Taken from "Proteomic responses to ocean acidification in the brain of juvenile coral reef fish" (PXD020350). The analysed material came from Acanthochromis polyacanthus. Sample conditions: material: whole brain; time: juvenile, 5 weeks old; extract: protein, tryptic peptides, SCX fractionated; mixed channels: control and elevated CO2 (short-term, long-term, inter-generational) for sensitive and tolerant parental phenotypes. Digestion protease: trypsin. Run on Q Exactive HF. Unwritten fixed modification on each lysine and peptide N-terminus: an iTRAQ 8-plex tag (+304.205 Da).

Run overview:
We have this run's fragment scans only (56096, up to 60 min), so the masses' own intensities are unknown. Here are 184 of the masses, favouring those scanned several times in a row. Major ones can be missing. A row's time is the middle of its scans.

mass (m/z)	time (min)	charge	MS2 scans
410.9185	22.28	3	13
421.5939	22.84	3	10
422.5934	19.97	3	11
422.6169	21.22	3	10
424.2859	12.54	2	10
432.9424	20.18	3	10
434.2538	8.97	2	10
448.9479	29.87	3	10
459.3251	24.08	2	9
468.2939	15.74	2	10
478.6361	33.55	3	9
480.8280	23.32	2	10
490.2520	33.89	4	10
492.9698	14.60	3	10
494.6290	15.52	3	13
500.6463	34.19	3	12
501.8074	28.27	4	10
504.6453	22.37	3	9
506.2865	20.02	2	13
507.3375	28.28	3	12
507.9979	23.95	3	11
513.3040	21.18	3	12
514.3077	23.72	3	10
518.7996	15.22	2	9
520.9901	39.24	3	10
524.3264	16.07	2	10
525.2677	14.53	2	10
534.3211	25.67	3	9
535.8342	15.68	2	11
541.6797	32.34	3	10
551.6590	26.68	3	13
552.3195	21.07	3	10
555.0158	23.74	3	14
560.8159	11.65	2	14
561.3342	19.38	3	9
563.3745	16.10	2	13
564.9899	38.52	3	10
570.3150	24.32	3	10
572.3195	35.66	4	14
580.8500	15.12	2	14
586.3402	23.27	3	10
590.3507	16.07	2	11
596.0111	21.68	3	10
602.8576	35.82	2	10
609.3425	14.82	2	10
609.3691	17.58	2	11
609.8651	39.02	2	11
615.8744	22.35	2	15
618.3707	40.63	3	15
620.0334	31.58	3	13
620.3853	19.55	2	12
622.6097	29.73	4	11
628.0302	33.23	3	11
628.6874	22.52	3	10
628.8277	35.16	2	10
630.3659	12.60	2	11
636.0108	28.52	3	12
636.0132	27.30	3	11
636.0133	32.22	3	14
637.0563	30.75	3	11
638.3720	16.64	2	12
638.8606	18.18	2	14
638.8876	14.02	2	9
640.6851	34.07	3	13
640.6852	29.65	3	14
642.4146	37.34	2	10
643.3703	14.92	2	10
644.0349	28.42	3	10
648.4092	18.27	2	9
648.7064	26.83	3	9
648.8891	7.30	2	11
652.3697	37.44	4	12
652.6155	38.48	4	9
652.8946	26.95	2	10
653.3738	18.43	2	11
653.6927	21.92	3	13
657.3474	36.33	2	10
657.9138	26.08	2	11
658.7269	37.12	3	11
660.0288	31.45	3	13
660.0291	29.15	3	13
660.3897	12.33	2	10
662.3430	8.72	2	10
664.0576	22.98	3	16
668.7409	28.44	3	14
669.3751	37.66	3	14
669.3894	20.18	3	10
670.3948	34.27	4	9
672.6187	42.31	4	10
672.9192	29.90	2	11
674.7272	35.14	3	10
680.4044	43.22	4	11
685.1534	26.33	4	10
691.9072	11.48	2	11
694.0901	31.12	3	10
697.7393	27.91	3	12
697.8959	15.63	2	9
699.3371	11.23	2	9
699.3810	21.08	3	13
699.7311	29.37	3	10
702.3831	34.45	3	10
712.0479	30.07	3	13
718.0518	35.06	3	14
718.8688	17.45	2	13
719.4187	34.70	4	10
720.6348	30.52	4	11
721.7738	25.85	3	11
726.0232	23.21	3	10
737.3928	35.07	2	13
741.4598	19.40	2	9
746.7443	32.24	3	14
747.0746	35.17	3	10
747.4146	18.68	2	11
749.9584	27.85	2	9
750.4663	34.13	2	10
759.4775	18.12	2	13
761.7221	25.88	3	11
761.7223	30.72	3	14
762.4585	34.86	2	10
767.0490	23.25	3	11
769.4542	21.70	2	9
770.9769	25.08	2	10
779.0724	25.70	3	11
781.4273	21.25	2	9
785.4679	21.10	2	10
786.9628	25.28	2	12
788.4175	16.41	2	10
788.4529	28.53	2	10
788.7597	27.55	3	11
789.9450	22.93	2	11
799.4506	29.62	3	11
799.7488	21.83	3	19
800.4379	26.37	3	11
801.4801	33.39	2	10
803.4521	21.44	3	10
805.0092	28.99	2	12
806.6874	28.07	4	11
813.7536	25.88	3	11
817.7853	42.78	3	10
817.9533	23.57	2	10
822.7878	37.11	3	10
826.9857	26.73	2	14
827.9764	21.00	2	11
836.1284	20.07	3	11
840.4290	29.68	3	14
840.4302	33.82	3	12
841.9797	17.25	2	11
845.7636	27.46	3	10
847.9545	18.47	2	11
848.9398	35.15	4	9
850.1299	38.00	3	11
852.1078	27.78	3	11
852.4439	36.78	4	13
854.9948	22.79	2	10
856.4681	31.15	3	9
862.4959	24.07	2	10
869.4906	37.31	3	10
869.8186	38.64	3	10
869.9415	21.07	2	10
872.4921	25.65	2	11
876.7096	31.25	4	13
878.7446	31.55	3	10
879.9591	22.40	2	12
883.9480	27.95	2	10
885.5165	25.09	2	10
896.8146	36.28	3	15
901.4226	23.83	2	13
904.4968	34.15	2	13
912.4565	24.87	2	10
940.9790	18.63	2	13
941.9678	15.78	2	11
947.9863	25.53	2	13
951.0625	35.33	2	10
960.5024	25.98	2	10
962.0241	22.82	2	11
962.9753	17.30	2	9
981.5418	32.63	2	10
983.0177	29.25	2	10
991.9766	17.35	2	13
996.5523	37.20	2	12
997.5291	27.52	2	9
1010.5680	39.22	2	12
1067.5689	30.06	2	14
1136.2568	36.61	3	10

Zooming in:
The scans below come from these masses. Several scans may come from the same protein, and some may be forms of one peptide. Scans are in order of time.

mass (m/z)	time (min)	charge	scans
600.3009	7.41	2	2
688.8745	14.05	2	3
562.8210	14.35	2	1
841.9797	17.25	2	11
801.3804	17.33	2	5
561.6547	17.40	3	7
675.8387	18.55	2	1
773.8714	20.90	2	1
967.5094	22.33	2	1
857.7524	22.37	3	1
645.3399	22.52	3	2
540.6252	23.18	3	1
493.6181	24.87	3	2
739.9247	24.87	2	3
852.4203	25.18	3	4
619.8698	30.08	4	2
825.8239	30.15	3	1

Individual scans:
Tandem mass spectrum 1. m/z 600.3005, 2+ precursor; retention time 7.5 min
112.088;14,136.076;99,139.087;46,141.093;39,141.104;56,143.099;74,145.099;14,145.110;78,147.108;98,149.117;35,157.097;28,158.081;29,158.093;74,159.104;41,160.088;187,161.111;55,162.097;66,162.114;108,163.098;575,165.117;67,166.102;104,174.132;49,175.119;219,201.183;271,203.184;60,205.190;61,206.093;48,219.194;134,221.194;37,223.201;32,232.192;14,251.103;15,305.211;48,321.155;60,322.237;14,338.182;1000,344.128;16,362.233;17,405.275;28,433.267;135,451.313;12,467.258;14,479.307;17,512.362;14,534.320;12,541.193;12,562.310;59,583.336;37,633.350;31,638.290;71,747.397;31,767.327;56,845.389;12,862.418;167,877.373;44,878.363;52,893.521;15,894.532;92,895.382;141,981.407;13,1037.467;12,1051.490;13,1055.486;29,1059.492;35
Labelled peaks:
175.119,y1+
338.182,y2+
638.290,y5+
767.327,y6+
433.267,b1+
562.310,b2+
633.350,b3+
747.397,b4+
862.418,b5+
158.093,y1-NH3+
321.155,y2-NH3+
845.389,b5-NH3+
405.275,a1+
534.320,a2+
112.088,imm R-NH3
136.076,imm Y
305.211,tag ion
Likeliest peptide: QEANDYR (confident, 99%)
Protein: Vimentin like (A0A3Q1F4H9)

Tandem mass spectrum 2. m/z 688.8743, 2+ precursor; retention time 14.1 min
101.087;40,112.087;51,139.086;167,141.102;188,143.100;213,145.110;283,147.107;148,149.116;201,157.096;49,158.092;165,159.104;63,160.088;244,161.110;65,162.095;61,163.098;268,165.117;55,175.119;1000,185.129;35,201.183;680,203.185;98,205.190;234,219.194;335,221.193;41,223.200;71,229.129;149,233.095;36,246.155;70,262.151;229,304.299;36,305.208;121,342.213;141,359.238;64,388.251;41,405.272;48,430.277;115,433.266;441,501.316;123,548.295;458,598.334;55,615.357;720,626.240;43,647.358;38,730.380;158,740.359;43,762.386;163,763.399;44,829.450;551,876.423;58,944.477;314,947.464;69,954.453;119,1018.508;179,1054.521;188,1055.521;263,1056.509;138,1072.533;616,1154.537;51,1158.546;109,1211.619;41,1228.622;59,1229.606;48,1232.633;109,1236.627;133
Labelled peaks:
175.119,y1+
246.155,y2+
359.238,y3+
430.277,y4+
501.316,y5+
615.357,y6+
730.380,y7+
829.450,y8+
944.477,y9+
433.266,b1+
548.295,b2+
647.358,b3+
762.386,b4+
876.423,b5+
947.464,b6+
1018.508,b7+
158.092,y1-NH3+
229.129,y2-NH3+
342.213,y3-NH3+
598.334,y6-NH3+
405.272,a1+
185.129,int AL
112.087,imm R-NH3
Likeliest peptide: QDVDNAALAR (confident, 99%)
Protein: Vimentin like (A0A3Q1F4H9)

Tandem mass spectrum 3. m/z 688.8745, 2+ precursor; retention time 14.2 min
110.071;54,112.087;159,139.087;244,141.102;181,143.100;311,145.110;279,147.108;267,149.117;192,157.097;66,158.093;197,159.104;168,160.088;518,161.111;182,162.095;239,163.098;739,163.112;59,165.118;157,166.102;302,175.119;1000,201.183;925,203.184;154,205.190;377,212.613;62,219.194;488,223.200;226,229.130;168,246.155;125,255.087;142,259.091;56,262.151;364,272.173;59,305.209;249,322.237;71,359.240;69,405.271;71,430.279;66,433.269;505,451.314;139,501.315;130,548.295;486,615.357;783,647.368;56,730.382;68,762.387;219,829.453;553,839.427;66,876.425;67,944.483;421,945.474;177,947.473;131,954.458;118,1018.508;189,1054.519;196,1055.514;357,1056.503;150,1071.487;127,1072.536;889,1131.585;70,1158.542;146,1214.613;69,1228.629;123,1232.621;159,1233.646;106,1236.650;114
The same precursor as scan 2 and at about the same time. The peaks in common include scan 2's y2+, y3+, y4+, y5+, y6+, y7+, y8+ and y9+.
Labelled peaks:
175.119,y1+
246.155,y2+
359.240,y3+
430.279,y4+
501.315,y5+
615.357,y6+
730.382,y7+
829.453,y8+
944.483,y9+
433.269,b1+
548.295,b2+
647.368,b3+
762.387,b4+
876.425,b5+
947.473,b6+
1018.508,b7+
1131.585,b8+
158.093,y1-NH3+
229.130,y2-NH3+
405.271,a1+
112.087,imm R-NH3
Likeliest peptide: QDVDNAALAR (confident, 99%)
Protein: Vimentin like (A0A3Q1F4H9)

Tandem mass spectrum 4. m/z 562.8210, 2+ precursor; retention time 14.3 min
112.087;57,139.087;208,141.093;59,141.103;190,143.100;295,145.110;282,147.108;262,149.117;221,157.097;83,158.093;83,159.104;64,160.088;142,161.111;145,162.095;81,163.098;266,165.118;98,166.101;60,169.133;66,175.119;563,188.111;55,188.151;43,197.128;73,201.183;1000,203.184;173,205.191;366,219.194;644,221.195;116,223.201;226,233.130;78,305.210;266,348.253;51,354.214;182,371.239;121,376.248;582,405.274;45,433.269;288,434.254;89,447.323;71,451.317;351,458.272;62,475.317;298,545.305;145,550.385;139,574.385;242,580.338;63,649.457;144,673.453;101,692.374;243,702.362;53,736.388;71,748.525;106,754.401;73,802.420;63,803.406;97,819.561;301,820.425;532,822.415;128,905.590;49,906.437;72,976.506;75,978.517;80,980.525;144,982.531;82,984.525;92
Labelled peaks:
175.119,y1+
371.239,y3+
458.272,y4+
545.305,y5+
692.374,y6+
433.269,b1+
580.338,b2+
754.401,b4+
158.093,y1-NH3+
354.214,y3-NH3+
736.388,b4-H2O+
405.274,a1+
112.087,imm R-NH3
305.210,tag ion
Likeliest peptide: QFSSPVR (confident, 99%)
Protein: Vimentin like (A0A3Q1F4H9)

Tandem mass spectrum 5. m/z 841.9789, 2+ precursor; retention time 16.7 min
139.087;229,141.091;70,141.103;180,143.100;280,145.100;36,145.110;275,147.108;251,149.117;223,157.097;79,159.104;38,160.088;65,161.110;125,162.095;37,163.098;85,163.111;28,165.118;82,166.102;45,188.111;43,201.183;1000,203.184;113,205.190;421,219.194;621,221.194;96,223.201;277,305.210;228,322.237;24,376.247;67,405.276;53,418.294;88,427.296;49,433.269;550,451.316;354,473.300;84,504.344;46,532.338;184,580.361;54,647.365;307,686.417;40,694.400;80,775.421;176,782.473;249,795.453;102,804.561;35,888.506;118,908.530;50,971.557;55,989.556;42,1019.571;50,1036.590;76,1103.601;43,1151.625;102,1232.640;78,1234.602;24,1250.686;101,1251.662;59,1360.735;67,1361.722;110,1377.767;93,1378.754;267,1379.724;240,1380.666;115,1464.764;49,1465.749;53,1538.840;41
Labelled peaks:
451.316,y1+
580.361,y2+
694.400,y3+
795.453,y4+
908.530,y5+
1036.590,y6+
1151.625,y7+
1250.686,y8+
433.269,b1+
532.338,b2+
647.365,b3+
775.421,b4+
888.506,b5+
989.556,b6+
1103.601,b7+
1232.640,b8+
1019.571,y6-NH3+
405.276,a1+
504.344,a2+
305.210,tag ion
Likeliest peptide: QVDQLTNEK (confident, 99%)
Protein: Vimentin like (A0A3Q1F4H9)

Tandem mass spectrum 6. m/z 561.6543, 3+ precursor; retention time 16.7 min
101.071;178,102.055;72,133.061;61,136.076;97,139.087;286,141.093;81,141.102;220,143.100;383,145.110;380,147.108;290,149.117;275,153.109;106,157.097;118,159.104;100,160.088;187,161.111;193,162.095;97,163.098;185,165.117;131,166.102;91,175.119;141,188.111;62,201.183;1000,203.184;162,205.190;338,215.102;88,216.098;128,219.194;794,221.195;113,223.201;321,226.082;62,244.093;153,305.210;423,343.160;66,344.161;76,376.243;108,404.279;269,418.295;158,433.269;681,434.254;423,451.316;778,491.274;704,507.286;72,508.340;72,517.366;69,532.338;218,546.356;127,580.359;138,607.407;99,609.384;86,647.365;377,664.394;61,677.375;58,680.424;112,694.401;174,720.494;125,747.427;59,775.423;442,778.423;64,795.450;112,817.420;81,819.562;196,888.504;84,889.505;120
Same neutral mass as scan 5, in a different charge state and at about the same time. Recurring here: scan 5's b2+, b3+, b4+, b5+, y1+, y2+, y3+ and y4+.
Labelled peaks:
451.316,y1+
580.359,y2+
694.401,y3+
795.450,y4+
433.269,b1+
532.338,b2+
647.365,b3+
775.423,b4+
888.504,b5+
677.375,y3-NH3+
778.423,y4-NH3+
747.427,a4+
343.160,int VDQ
101.071,imm Q
102.055,imm E
305.210,tag ion
Likeliest peptide: QVDQLTNEK (confident, 99%)
Protein: Vimentin like (A0A3Q1F4H9)

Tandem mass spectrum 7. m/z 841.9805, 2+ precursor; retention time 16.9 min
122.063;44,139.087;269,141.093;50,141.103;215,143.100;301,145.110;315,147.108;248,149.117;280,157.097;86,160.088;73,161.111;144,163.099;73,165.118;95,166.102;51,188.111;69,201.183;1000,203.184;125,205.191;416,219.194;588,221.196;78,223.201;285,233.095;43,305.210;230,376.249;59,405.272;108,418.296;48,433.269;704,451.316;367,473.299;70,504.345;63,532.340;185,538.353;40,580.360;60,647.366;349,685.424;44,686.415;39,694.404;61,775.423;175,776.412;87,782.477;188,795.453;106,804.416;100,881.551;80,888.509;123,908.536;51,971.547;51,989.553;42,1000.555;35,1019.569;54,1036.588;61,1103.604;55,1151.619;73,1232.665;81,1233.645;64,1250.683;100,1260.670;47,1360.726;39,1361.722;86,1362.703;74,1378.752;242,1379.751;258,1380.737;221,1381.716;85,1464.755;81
The same precursor as scan 5 and at about the same time. The peaks in common include that scan's y1+, y2+, y3+, y4+, y5+, y6+, y7+ and y8+.
Labelled peaks:
451.316,y1+
580.360,y2+
694.404,y3+
795.453,y4+
908.536,y5+
1036.588,y6+
1151.619,y7+
1250.683,y8+
433.269,b1+
532.340,b2+
647.366,b3+
775.423,b4+
888.509,b5+
989.553,b6+
1103.604,b7+
1019.569,y6-NH3+
1233.645,y8-NH3+
971.547,b6-H2O+
405.272,a1+
504.345,a2+
305.210,tag ion
Likeliest peptide: QVDQLTNEK (confident, 99%)
Protein: Vimentin like (A0A3Q1F4H9)

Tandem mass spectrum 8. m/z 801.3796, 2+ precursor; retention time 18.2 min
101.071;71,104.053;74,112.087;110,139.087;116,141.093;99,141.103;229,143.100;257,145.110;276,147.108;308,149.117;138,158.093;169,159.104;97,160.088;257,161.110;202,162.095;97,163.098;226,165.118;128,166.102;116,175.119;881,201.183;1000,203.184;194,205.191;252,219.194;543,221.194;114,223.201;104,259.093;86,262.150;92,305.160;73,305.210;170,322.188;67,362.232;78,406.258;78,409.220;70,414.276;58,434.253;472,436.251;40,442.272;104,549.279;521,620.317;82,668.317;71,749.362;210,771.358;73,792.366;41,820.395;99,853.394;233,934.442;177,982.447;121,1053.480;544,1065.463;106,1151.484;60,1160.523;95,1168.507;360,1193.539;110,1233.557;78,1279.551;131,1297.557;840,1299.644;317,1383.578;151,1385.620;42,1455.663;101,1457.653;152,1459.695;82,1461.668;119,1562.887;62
Labelled peaks:
175.119,y1+
322.188,y2+
409.220,y3+
668.317,y5+
853.394,y7+
982.447,y8+
1053.480,y9+
1168.507,y10+
434.253,b1+
549.279,b2+
620.317,b3+
749.362,b4+
820.395,b5+
934.442,b6+
1065.463,b7+
1193.539,b8+
158.093,y1-NH3+
305.160,y2-NH3+
1151.484,y10-NH3+
406.258,a1+
792.366,parent-H2O++
101.071,imm Q
104.053,imm M
112.087,imm R-NH3
305.210,tag ion
Likeliest peptide: EDAEANMQSFR (confident, 99%)
Protein: Vimentin like (A0A3Q1F4H9)

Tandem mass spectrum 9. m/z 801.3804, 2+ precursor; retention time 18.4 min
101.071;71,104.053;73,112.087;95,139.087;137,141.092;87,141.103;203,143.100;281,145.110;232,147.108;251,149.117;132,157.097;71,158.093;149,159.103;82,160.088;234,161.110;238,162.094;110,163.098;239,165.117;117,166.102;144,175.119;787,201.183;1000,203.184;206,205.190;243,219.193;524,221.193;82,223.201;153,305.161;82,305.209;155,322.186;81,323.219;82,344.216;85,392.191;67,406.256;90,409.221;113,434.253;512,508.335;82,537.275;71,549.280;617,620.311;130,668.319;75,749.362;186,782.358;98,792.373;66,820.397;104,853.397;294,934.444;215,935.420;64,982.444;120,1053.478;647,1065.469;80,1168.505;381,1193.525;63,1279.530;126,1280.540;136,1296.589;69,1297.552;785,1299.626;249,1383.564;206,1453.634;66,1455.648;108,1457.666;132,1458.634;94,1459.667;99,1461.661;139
The same precursor as scan 8 and at about the same time. The peaks in common include that scan's y1+, y2+, y3+, y5+, y7+, y8+, y9+ and y10+.
Labelled peaks:
175.119,y1+
322.186,y2+
409.221,y3+
537.275,y4+
668.319,y5+
782.358,y6+
853.397,y7+
982.444,y8+
1053.478,y9+
1168.505,y10+
434.253,b1+
549.280,b2+
620.311,b3+
749.362,b4+
820.397,b5+
934.444,b6+
1065.469,b7+
1193.525,b8+
158.093,y1-NH3+
305.161,y2-NH3+
392.191,y3-NH3+
406.256,a1+
792.373,parent-H2O++
101.071,imm Q
104.053,imm M
112.087,imm R-NH3
Likeliest peptide: EDAEANMQSFR (confident, 99%)
Protein: Vimentin like (A0A3Q1F4H9)

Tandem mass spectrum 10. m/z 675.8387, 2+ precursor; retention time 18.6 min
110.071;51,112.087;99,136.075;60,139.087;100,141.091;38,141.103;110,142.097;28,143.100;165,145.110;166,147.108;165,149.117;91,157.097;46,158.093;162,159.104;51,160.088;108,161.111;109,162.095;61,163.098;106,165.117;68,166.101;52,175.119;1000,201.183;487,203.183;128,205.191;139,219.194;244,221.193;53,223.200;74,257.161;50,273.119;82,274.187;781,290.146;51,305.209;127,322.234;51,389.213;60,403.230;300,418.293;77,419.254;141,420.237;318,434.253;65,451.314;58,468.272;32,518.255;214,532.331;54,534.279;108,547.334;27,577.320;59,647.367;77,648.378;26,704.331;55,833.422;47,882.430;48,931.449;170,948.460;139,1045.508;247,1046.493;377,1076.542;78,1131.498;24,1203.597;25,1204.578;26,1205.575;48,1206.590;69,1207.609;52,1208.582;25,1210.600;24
Labelled peaks:
175.119,y1+
290.146,y2+
403.230,y3+
518.255,y4+
704.331,y6+
931.449,y8+
420.237,b1+
534.279,b2+
647.367,b3+
833.422,b5+
948.460,b6+
158.093,y1-NH3+
273.119,y2-NH3+
112.087,imm R-NH3
Likeliest peptide: DNLADDIDR (probable, 90%)
Protein: Vimentin like (A0A3Q1F4H9)

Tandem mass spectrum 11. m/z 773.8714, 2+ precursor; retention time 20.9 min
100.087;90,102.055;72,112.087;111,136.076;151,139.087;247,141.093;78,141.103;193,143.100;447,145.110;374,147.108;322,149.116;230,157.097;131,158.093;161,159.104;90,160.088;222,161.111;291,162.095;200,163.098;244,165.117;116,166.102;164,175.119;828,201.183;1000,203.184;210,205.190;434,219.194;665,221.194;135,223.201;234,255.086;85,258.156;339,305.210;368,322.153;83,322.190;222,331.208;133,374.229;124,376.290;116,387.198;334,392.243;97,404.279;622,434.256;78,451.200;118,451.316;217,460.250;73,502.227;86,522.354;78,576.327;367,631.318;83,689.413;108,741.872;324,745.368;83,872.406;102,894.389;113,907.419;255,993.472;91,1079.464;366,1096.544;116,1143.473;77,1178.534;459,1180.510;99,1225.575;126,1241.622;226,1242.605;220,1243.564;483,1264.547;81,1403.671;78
Labelled peaks:
175.119,y1+
322.153,y2+
451.200,y3+
1143.473,y9+
404.279,b1+
576.327,b3+
689.413,b4+
1096.544,b7+
1225.575,b8+
158.093,y1-NH3+
258.156,y2-CH4SO+
387.198,y3-CH4SO+
502.227,y4-CH4SO+
907.419,y7-CH4SO+
1079.464,y9-CH4SO+
376.290,a1+
741.872,parent-CH4SO++
102.055,imm E
112.087,imm R-NH3
136.076,imm Y
305.210,tag ion
Likeliest peptide: VGDLYEDEM(ox)R (confident, 99%)
Protein: Vimentin like (A0A3Q1F4H9)

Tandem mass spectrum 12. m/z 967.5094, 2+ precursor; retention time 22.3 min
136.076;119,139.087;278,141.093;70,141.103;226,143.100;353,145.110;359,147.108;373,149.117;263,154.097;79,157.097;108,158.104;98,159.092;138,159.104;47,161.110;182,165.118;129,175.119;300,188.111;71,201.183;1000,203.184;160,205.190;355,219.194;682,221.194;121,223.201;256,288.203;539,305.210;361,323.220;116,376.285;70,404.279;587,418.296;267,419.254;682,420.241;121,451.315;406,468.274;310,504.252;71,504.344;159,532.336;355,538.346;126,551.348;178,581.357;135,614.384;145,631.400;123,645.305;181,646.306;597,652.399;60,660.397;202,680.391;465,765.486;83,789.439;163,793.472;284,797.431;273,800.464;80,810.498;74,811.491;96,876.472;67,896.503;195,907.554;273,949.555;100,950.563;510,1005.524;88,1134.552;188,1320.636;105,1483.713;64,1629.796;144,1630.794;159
Labelled peaks:
451.315,y1+
614.384,y2+
800.464,y3+
419.254,b1+
532.336,b2+
660.397,b3+
789.439,b4+
876.472,b5+
1005.524,b6+
1134.552,b7+
1320.636,b8+
1483.713,b9+
504.344,a2+
136.076,imm Y
159.092,imm W
305.210,tag ion
Likeliest peptide: NIQESEEWYK (confident, 99%)
Protein: Vimentin like (A0A3Q1F4H9)

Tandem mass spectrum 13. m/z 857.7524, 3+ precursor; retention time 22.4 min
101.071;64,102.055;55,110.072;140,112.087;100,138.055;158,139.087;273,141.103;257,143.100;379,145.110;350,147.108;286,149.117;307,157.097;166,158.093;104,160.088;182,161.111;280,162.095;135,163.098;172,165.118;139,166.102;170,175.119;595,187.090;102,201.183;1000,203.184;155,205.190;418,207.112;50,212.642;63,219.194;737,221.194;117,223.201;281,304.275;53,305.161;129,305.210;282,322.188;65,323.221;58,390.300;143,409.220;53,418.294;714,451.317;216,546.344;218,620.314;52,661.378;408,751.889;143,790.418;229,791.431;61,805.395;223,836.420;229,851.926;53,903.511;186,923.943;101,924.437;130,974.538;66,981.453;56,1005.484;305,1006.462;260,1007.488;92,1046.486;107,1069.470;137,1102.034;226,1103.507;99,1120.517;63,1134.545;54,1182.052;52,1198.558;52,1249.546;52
Relative to scan 9, the neutral mass is about 969.49 Da heavier. Shared peaks include scan 9's y1+, y2+ and y3+.
Labelled peaks:
175.119,y1+
322.188,y2+
409.220,y3+
1069.470,y9+
418.294,b1+
546.344,b2+
661.378,b3+
790.418,b4+
903.511,b5+
974.538,b6+
751.889,b10++
851.926,b12++
158.093,y1-NH3+
305.161,y2-NH3+
620.314,y5-CH4SO+
805.395,y7-CH4SO+
1249.546,y11-CH4SO+
390.300,a1+
836.420,parent-CH4SO+++
101.071,imm Q
102.055,imm E
112.087,imm R-NH3
305.210,tag ion
Likeliest peptide: LQDEIAQREDAEANM(ox)QSFR (confident, 99%)
Protein: Vimentin like (A0A3Q1F4H9)

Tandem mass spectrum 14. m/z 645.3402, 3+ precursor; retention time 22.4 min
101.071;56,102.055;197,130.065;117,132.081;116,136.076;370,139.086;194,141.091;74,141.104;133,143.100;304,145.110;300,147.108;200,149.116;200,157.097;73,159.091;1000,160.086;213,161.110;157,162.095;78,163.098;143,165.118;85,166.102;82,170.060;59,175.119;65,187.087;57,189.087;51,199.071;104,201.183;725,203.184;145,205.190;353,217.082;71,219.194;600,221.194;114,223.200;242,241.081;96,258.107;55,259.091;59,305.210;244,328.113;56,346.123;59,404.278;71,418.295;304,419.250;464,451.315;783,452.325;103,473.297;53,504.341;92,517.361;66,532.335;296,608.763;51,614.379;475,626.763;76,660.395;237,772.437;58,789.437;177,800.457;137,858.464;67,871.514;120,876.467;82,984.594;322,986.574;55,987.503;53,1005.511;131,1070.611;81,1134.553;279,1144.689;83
Same neutral mass as scan 12, in a different charge state and at about the same time. Shared peaks include that scan's b3+, b4+, b5+, b6+, b7+, y1+, y2+ and y3+.
Labelled peaks:
451.315,y1+
614.379,y2+
800.457,y3+
419.250,b1+
532.335,b2+
660.395,b3+
789.437,b4+
876.467,b5+
1005.511,b6+
1134.553,b7+
858.464,b5-H2O+
987.503,b6-H2O+
504.341,a2+
328.113,int ESE-H2O
346.123,int ESE
101.071,imm Q
102.055,imm E
136.076,imm Y
159.091,imm W
305.210,tag ion
Likeliest peptide: NIQESEEWYK (confident, 99%)
Protein: Vimentin like (A0A3Q1F4H9)

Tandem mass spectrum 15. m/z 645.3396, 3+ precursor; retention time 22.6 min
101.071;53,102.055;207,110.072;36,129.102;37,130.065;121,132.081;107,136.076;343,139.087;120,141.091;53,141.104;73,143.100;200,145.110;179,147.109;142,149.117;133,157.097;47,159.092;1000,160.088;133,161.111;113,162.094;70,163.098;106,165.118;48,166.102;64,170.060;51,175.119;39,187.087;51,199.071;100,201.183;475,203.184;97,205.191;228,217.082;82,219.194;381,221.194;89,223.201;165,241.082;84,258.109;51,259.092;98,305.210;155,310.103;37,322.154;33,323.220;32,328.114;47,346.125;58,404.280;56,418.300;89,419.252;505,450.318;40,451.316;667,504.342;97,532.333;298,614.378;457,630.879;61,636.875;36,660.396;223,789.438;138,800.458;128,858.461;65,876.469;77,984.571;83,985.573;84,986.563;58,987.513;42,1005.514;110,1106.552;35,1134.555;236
Same precursor as scan 14 and at about the same time. Recurring here: that scan's b3+, b4+, b5+, b6+, b7+, y1+, y2+ and y3+.
Labelled peaks:
451.316,y1+
614.378,y2+
800.458,y3+
419.252,b1+
532.333,b2+
660.396,b3+
789.438,b4+
876.469,b5+
1005.514,b6+
1134.555,b7+
858.461,b5-H2O+
504.342,a2+
1106.552,a7+
199.071,int ES-H2O
217.082,int ES
241.082,int EE-H2O
258.109,int QE
259.092,int EE
328.114,int ESE-H2O
346.125,int ESE
101.071,imm Q
102.055,imm E
136.076,imm Y
159.092,imm W
305.210,tag ion
Likeliest peptide: NIQESEEWYK (confident, 99%)
Protein: Vimentin like (A0A3Q1F4H9)

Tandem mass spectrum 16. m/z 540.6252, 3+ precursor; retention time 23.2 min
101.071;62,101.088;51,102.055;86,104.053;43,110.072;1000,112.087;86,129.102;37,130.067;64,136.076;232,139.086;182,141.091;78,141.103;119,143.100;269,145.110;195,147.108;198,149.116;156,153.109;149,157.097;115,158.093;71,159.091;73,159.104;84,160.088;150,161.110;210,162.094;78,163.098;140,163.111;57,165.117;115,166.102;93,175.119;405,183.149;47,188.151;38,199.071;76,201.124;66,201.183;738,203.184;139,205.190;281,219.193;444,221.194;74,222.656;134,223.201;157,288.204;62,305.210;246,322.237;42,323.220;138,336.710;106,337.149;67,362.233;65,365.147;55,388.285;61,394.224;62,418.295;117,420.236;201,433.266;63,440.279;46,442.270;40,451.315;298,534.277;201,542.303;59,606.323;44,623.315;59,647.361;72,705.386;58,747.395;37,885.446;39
Relative to scan 10, the neutral mass is about 269.19 Da heavier. Shared peaks include scan 10's b1+, b2+, b3+ and y1+.
Labelled peaks:
175.119,y1+
288.204,y2+
222.656,y3++
336.710,y5++
394.224,y6++
420.236,b1+
534.277,b2+
647.361,b3+
158.093,y1-NH3+
542.303,y4-NH3+
885.446,y7-NH3+
112.087,imm R-NH3
305.210,tag ion
Likeliest peptide: DNLADDIDRLR (confident, 99%)
Protein: Vimentin like (A0A3Q1F4H9)

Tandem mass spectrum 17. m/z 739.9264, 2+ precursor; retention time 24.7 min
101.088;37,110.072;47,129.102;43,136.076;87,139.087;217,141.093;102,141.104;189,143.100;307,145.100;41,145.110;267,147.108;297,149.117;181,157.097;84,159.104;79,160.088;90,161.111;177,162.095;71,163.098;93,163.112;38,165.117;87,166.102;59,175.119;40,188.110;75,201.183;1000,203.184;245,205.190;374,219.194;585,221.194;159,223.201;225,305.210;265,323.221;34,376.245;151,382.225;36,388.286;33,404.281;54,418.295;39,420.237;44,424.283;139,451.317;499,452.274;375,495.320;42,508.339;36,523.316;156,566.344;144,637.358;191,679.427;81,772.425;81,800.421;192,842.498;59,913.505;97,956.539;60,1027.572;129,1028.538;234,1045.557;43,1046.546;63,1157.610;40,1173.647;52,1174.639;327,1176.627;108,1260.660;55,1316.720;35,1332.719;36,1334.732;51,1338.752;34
Labelled peaks:
451.317,y1+
566.344,y2+
679.427,y3+
842.498,y4+
956.539,y5+
1027.572,y6+
452.274,b1+
523.316,b2+
637.358,b3+
800.421,b4+
913.505,b5+
1028.538,b6+
424.283,a1+
495.320,a2+
772.425,a4+
136.076,imm Y
305.210,tag ion
Likeliest peptide: FANYIDK (confident, 99%)
Protein: Vimentin like (A0A3Q1F4H9)

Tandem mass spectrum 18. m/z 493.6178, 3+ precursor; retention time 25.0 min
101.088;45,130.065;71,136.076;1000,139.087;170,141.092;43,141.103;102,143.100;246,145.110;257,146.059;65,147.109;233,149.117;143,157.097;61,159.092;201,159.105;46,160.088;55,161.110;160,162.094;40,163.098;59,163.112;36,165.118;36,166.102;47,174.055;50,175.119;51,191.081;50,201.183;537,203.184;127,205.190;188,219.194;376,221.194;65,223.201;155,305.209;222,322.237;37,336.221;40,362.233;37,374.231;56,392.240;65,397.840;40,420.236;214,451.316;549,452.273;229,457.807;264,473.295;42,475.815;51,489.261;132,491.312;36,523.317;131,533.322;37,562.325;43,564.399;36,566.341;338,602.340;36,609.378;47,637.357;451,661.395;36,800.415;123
The same neutral mass as scan 17, at another charge and at about the same time. Recurring here: that scan's b1+, b2+, b3+, b4+, y1+ and y2+.
Labelled peaks:
451.316,y1+
566.341,y2+
452.273,b1+
523.317,b2+
637.357,b3+
800.415,b4+
136.076,imm Y
305.209,tag ion
Likeliest peptide: FANYIDK (confident, 99%)
Protein: Vimentin like (A0A3Q1F4H9)

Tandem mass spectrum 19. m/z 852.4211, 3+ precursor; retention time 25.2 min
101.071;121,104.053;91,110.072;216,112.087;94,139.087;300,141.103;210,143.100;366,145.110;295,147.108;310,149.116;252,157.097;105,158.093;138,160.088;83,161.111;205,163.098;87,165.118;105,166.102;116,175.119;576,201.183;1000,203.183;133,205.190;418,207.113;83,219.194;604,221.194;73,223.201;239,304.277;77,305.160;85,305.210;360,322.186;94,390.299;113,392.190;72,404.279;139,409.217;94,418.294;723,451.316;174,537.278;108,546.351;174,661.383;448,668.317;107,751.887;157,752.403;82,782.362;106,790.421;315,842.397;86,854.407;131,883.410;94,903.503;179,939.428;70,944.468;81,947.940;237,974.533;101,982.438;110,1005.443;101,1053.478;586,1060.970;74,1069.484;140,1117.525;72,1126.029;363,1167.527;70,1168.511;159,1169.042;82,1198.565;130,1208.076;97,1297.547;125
Against scan 13, the neutral mass is about 15.99 Da lighter. Shared peaks include scan 13's b3+, b4+, b5+, b6+, b10++, y1+, y2+ and y3+. Shifted by that mass: that scan's y9+ to 1053.478.
Labelled peaks:
175.119,y1+
322.186,y2+
409.217,y3+
537.278,y4+
668.317,y5+
782.362,y6+
982.438,y8+
1053.478,y9+
1168.511,y10+
1297.547,y11+
883.410,y15++
947.940,y16++
1005.443,y17++
1069.484,y18++
418.294,b1+
546.351,b2+
661.383,b3+
790.421,b4+
903.503,b5+
974.533,b6+
751.887,b10++
944.468,b14++
1117.525,b17++
158.093,y1-NH3+
305.160,y2-NH3+
392.190,y3-NH3+
939.428,y16-NH3++
1060.970,y18-NH3++
390.299,a1+
101.071,imm Q
104.053,imm M
112.087,imm R-NH3
305.210,tag ion
Likeliest peptide: LQDEIAQREDAEANMQSFR (confident, 99%)
Protein: Vimentin like (A0A3Q1F4H9)

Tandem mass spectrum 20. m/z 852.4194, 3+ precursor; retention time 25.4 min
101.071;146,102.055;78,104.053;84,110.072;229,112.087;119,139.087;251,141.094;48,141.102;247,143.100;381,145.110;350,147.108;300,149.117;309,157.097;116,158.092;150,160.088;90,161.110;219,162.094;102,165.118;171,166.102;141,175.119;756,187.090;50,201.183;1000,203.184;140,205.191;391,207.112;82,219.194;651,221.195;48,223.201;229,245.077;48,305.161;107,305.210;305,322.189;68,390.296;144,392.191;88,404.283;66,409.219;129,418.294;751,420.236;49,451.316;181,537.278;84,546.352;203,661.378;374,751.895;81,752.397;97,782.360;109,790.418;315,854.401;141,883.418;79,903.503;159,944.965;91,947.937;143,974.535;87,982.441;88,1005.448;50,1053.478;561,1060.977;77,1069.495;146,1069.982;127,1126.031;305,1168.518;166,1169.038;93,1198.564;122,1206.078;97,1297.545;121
The same precursor as scan 19 and at about the same time. The peaks in common include that scan's y8+, y9+, y10+, y11+, y15++, y16++, y17++ and y18++.
Labelled peaks:
175.119,y1+
322.189,y2+
409.219,y3+
537.278,y4+
782.360,y6+
982.441,y8+
1053.478,y9+
1168.518,y10+
1297.545,y11+
883.418,y15++
947.937,y16++
1005.448,y17++
1069.495,y18++
418.294,b1+
546.352,b2+
661.378,b3+
790.418,b4+
903.503,b5+
974.535,b6+
751.895,b10++
158.092,y1-NH3+
305.161,y2-NH3+
392.191,y3-NH3+
1060.977,y18-NH3++
390.296,a1+
245.077,int DE
101.071,imm Q
102.055,imm E
104.053,imm M
112.087,imm R-NH3
305.210,tag ion
752.397,b10++ iso1
Likeliest peptide: LQDEIAQREDAEANMQSFR (confident, 99%)
Protein: Vimentin like (A0A3Q1F4H9)

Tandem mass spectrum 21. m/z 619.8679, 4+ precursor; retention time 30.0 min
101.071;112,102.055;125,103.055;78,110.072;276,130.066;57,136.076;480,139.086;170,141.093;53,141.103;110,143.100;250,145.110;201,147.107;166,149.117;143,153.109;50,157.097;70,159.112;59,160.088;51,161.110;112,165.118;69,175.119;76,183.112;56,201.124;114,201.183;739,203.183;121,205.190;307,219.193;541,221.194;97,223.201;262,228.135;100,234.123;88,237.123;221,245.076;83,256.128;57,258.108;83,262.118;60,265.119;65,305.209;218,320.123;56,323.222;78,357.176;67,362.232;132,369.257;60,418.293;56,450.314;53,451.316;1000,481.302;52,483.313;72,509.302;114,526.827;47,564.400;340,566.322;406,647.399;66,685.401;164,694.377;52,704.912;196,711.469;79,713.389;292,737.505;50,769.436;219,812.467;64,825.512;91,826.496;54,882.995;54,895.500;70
Labelled peaks:
451.316,y1+
564.400,y2+
711.469,y3+
825.512,y4+
737.505,b1+
369.257,b1++
483.313,b3++
526.827,b4++
647.399,b6++
704.912,b7++
769.436,b8++
882.995,b10++
357.176,int LQD
101.071,imm Q
102.055,imm E
305.209,tag ion
Likeliest peptide: KVESLQDEINFLK at M+1 (probable, 90%) / KVESLQDEIN(deam)FLK (unlikely, 5%)
Protein: Vimentin like (A0A3Q1F4H9)

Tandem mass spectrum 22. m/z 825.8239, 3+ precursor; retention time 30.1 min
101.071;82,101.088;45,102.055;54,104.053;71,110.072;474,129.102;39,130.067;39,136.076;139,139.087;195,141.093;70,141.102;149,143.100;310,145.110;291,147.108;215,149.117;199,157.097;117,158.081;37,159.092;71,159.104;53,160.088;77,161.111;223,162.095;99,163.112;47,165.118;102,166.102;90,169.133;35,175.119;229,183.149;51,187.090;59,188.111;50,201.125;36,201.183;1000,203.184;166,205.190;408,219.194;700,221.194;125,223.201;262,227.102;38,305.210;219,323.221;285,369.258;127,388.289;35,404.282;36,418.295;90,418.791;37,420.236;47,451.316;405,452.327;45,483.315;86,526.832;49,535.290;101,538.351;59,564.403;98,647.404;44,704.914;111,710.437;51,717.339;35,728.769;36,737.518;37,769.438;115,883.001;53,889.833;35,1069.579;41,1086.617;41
Labelled peaks:
451.316,y1+
564.403,y2+
737.518,b1+
369.258,b1++
418.791,b2++
483.315,b3++
526.832,b4++
647.404,b6++
704.914,b7++
769.438,b8++
883.001,b10++
101.071,imm Q
102.055,imm E
305.210,tag ion
Likeliest peptide: KVESLQDEINFLK (probable, 90%)
Protein: Vimentin like (A0A3Q1F4H9)

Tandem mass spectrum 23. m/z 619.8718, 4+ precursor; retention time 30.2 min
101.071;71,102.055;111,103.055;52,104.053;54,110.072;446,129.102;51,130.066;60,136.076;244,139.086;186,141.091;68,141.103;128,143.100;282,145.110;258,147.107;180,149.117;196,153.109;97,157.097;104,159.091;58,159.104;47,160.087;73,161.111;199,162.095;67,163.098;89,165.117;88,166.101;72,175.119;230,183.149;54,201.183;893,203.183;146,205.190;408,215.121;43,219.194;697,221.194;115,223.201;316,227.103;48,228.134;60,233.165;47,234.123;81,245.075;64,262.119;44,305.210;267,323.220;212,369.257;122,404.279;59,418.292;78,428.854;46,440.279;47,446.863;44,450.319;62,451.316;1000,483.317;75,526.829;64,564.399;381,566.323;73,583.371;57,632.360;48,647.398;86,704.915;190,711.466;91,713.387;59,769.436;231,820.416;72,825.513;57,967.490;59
Labelled peaks:
451.316,y1+
564.399,y2+
711.466,y3+
825.513,y4+
369.257,b1++
483.317,b3++
526.829,b4++
583.371,b5++
647.398,b6++
704.915,b7++
769.436,b8++
101.071,imm Q
102.055,imm E
305.210,tag ion
Likeliest peptide: KVESLQDEINFLK at M+1 (confident, 99%)
Protein: Vimentin like (A0A3Q1F4H9)

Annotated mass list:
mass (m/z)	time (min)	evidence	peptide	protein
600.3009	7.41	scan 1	QEANDYR	Vimentin like (A0A3Q1F4H9)
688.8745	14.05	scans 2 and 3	QDVDNAALAR	Vimentin like (A0A3Q1F4H9)
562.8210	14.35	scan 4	QFSSPVR	Vimentin like (A0A3Q1F4H9)
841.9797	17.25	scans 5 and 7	QVDQLTNEK	Vimentin like (A0A3Q1F4H9)
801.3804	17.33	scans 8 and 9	EDAEANMQSFR	Vimentin like (A0A3Q1F4H9)
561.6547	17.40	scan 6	QVDQLTNEK	Vimentin like (A0A3Q1F4H9)
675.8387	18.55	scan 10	DNLADDIDR	Vimentin like (A0A3Q1F4H9)
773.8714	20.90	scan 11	VGDLYEDEM(ox)R	Vimentin like (A0A3Q1F4H9)
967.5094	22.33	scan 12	NIQESEEWYK	Vimentin like (A0A3Q1F4H9)
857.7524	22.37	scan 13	LQDEIAQREDAEANM(ox)QSFR	Vimentin like (A0A3Q1F4H9)
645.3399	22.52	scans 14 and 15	NIQESEEWYK	Vimentin like (A0A3Q1F4H9)
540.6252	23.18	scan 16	DNLADDIDRLR	Vimentin like (A0A3Q1F4H9)
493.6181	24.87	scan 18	FANYIDK	Vimentin like (A0A3Q1F4H9)
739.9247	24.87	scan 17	FANYIDK	Vimentin like (A0A3Q1F4H9)
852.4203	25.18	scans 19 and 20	LQDEIAQREDAEANMQSFR	Vimentin like (A0A3Q1F4H9)
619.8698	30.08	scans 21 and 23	KVESLQDEINFLK at M+1	Vimentin like (A0A3Q1F4H9)
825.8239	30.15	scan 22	KVESLQDEINFLK	Vimentin like (A0A3Q1F4H9)

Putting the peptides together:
- Scans 1, 2, 3, 4, 5, 6, 7, 8, 9, 10, 11, 12, 13, 14, 15, 16, 17, 18, 19, 20, 21, 22 and 23: 12 peptides of Vimentin like (A0A3Q1F4H9). These scans cover residues 32-38, 104-110, 136-145, 150-158, 166-176, 179-207, 213-225, 274-283 and 305-311 of its 457 residues.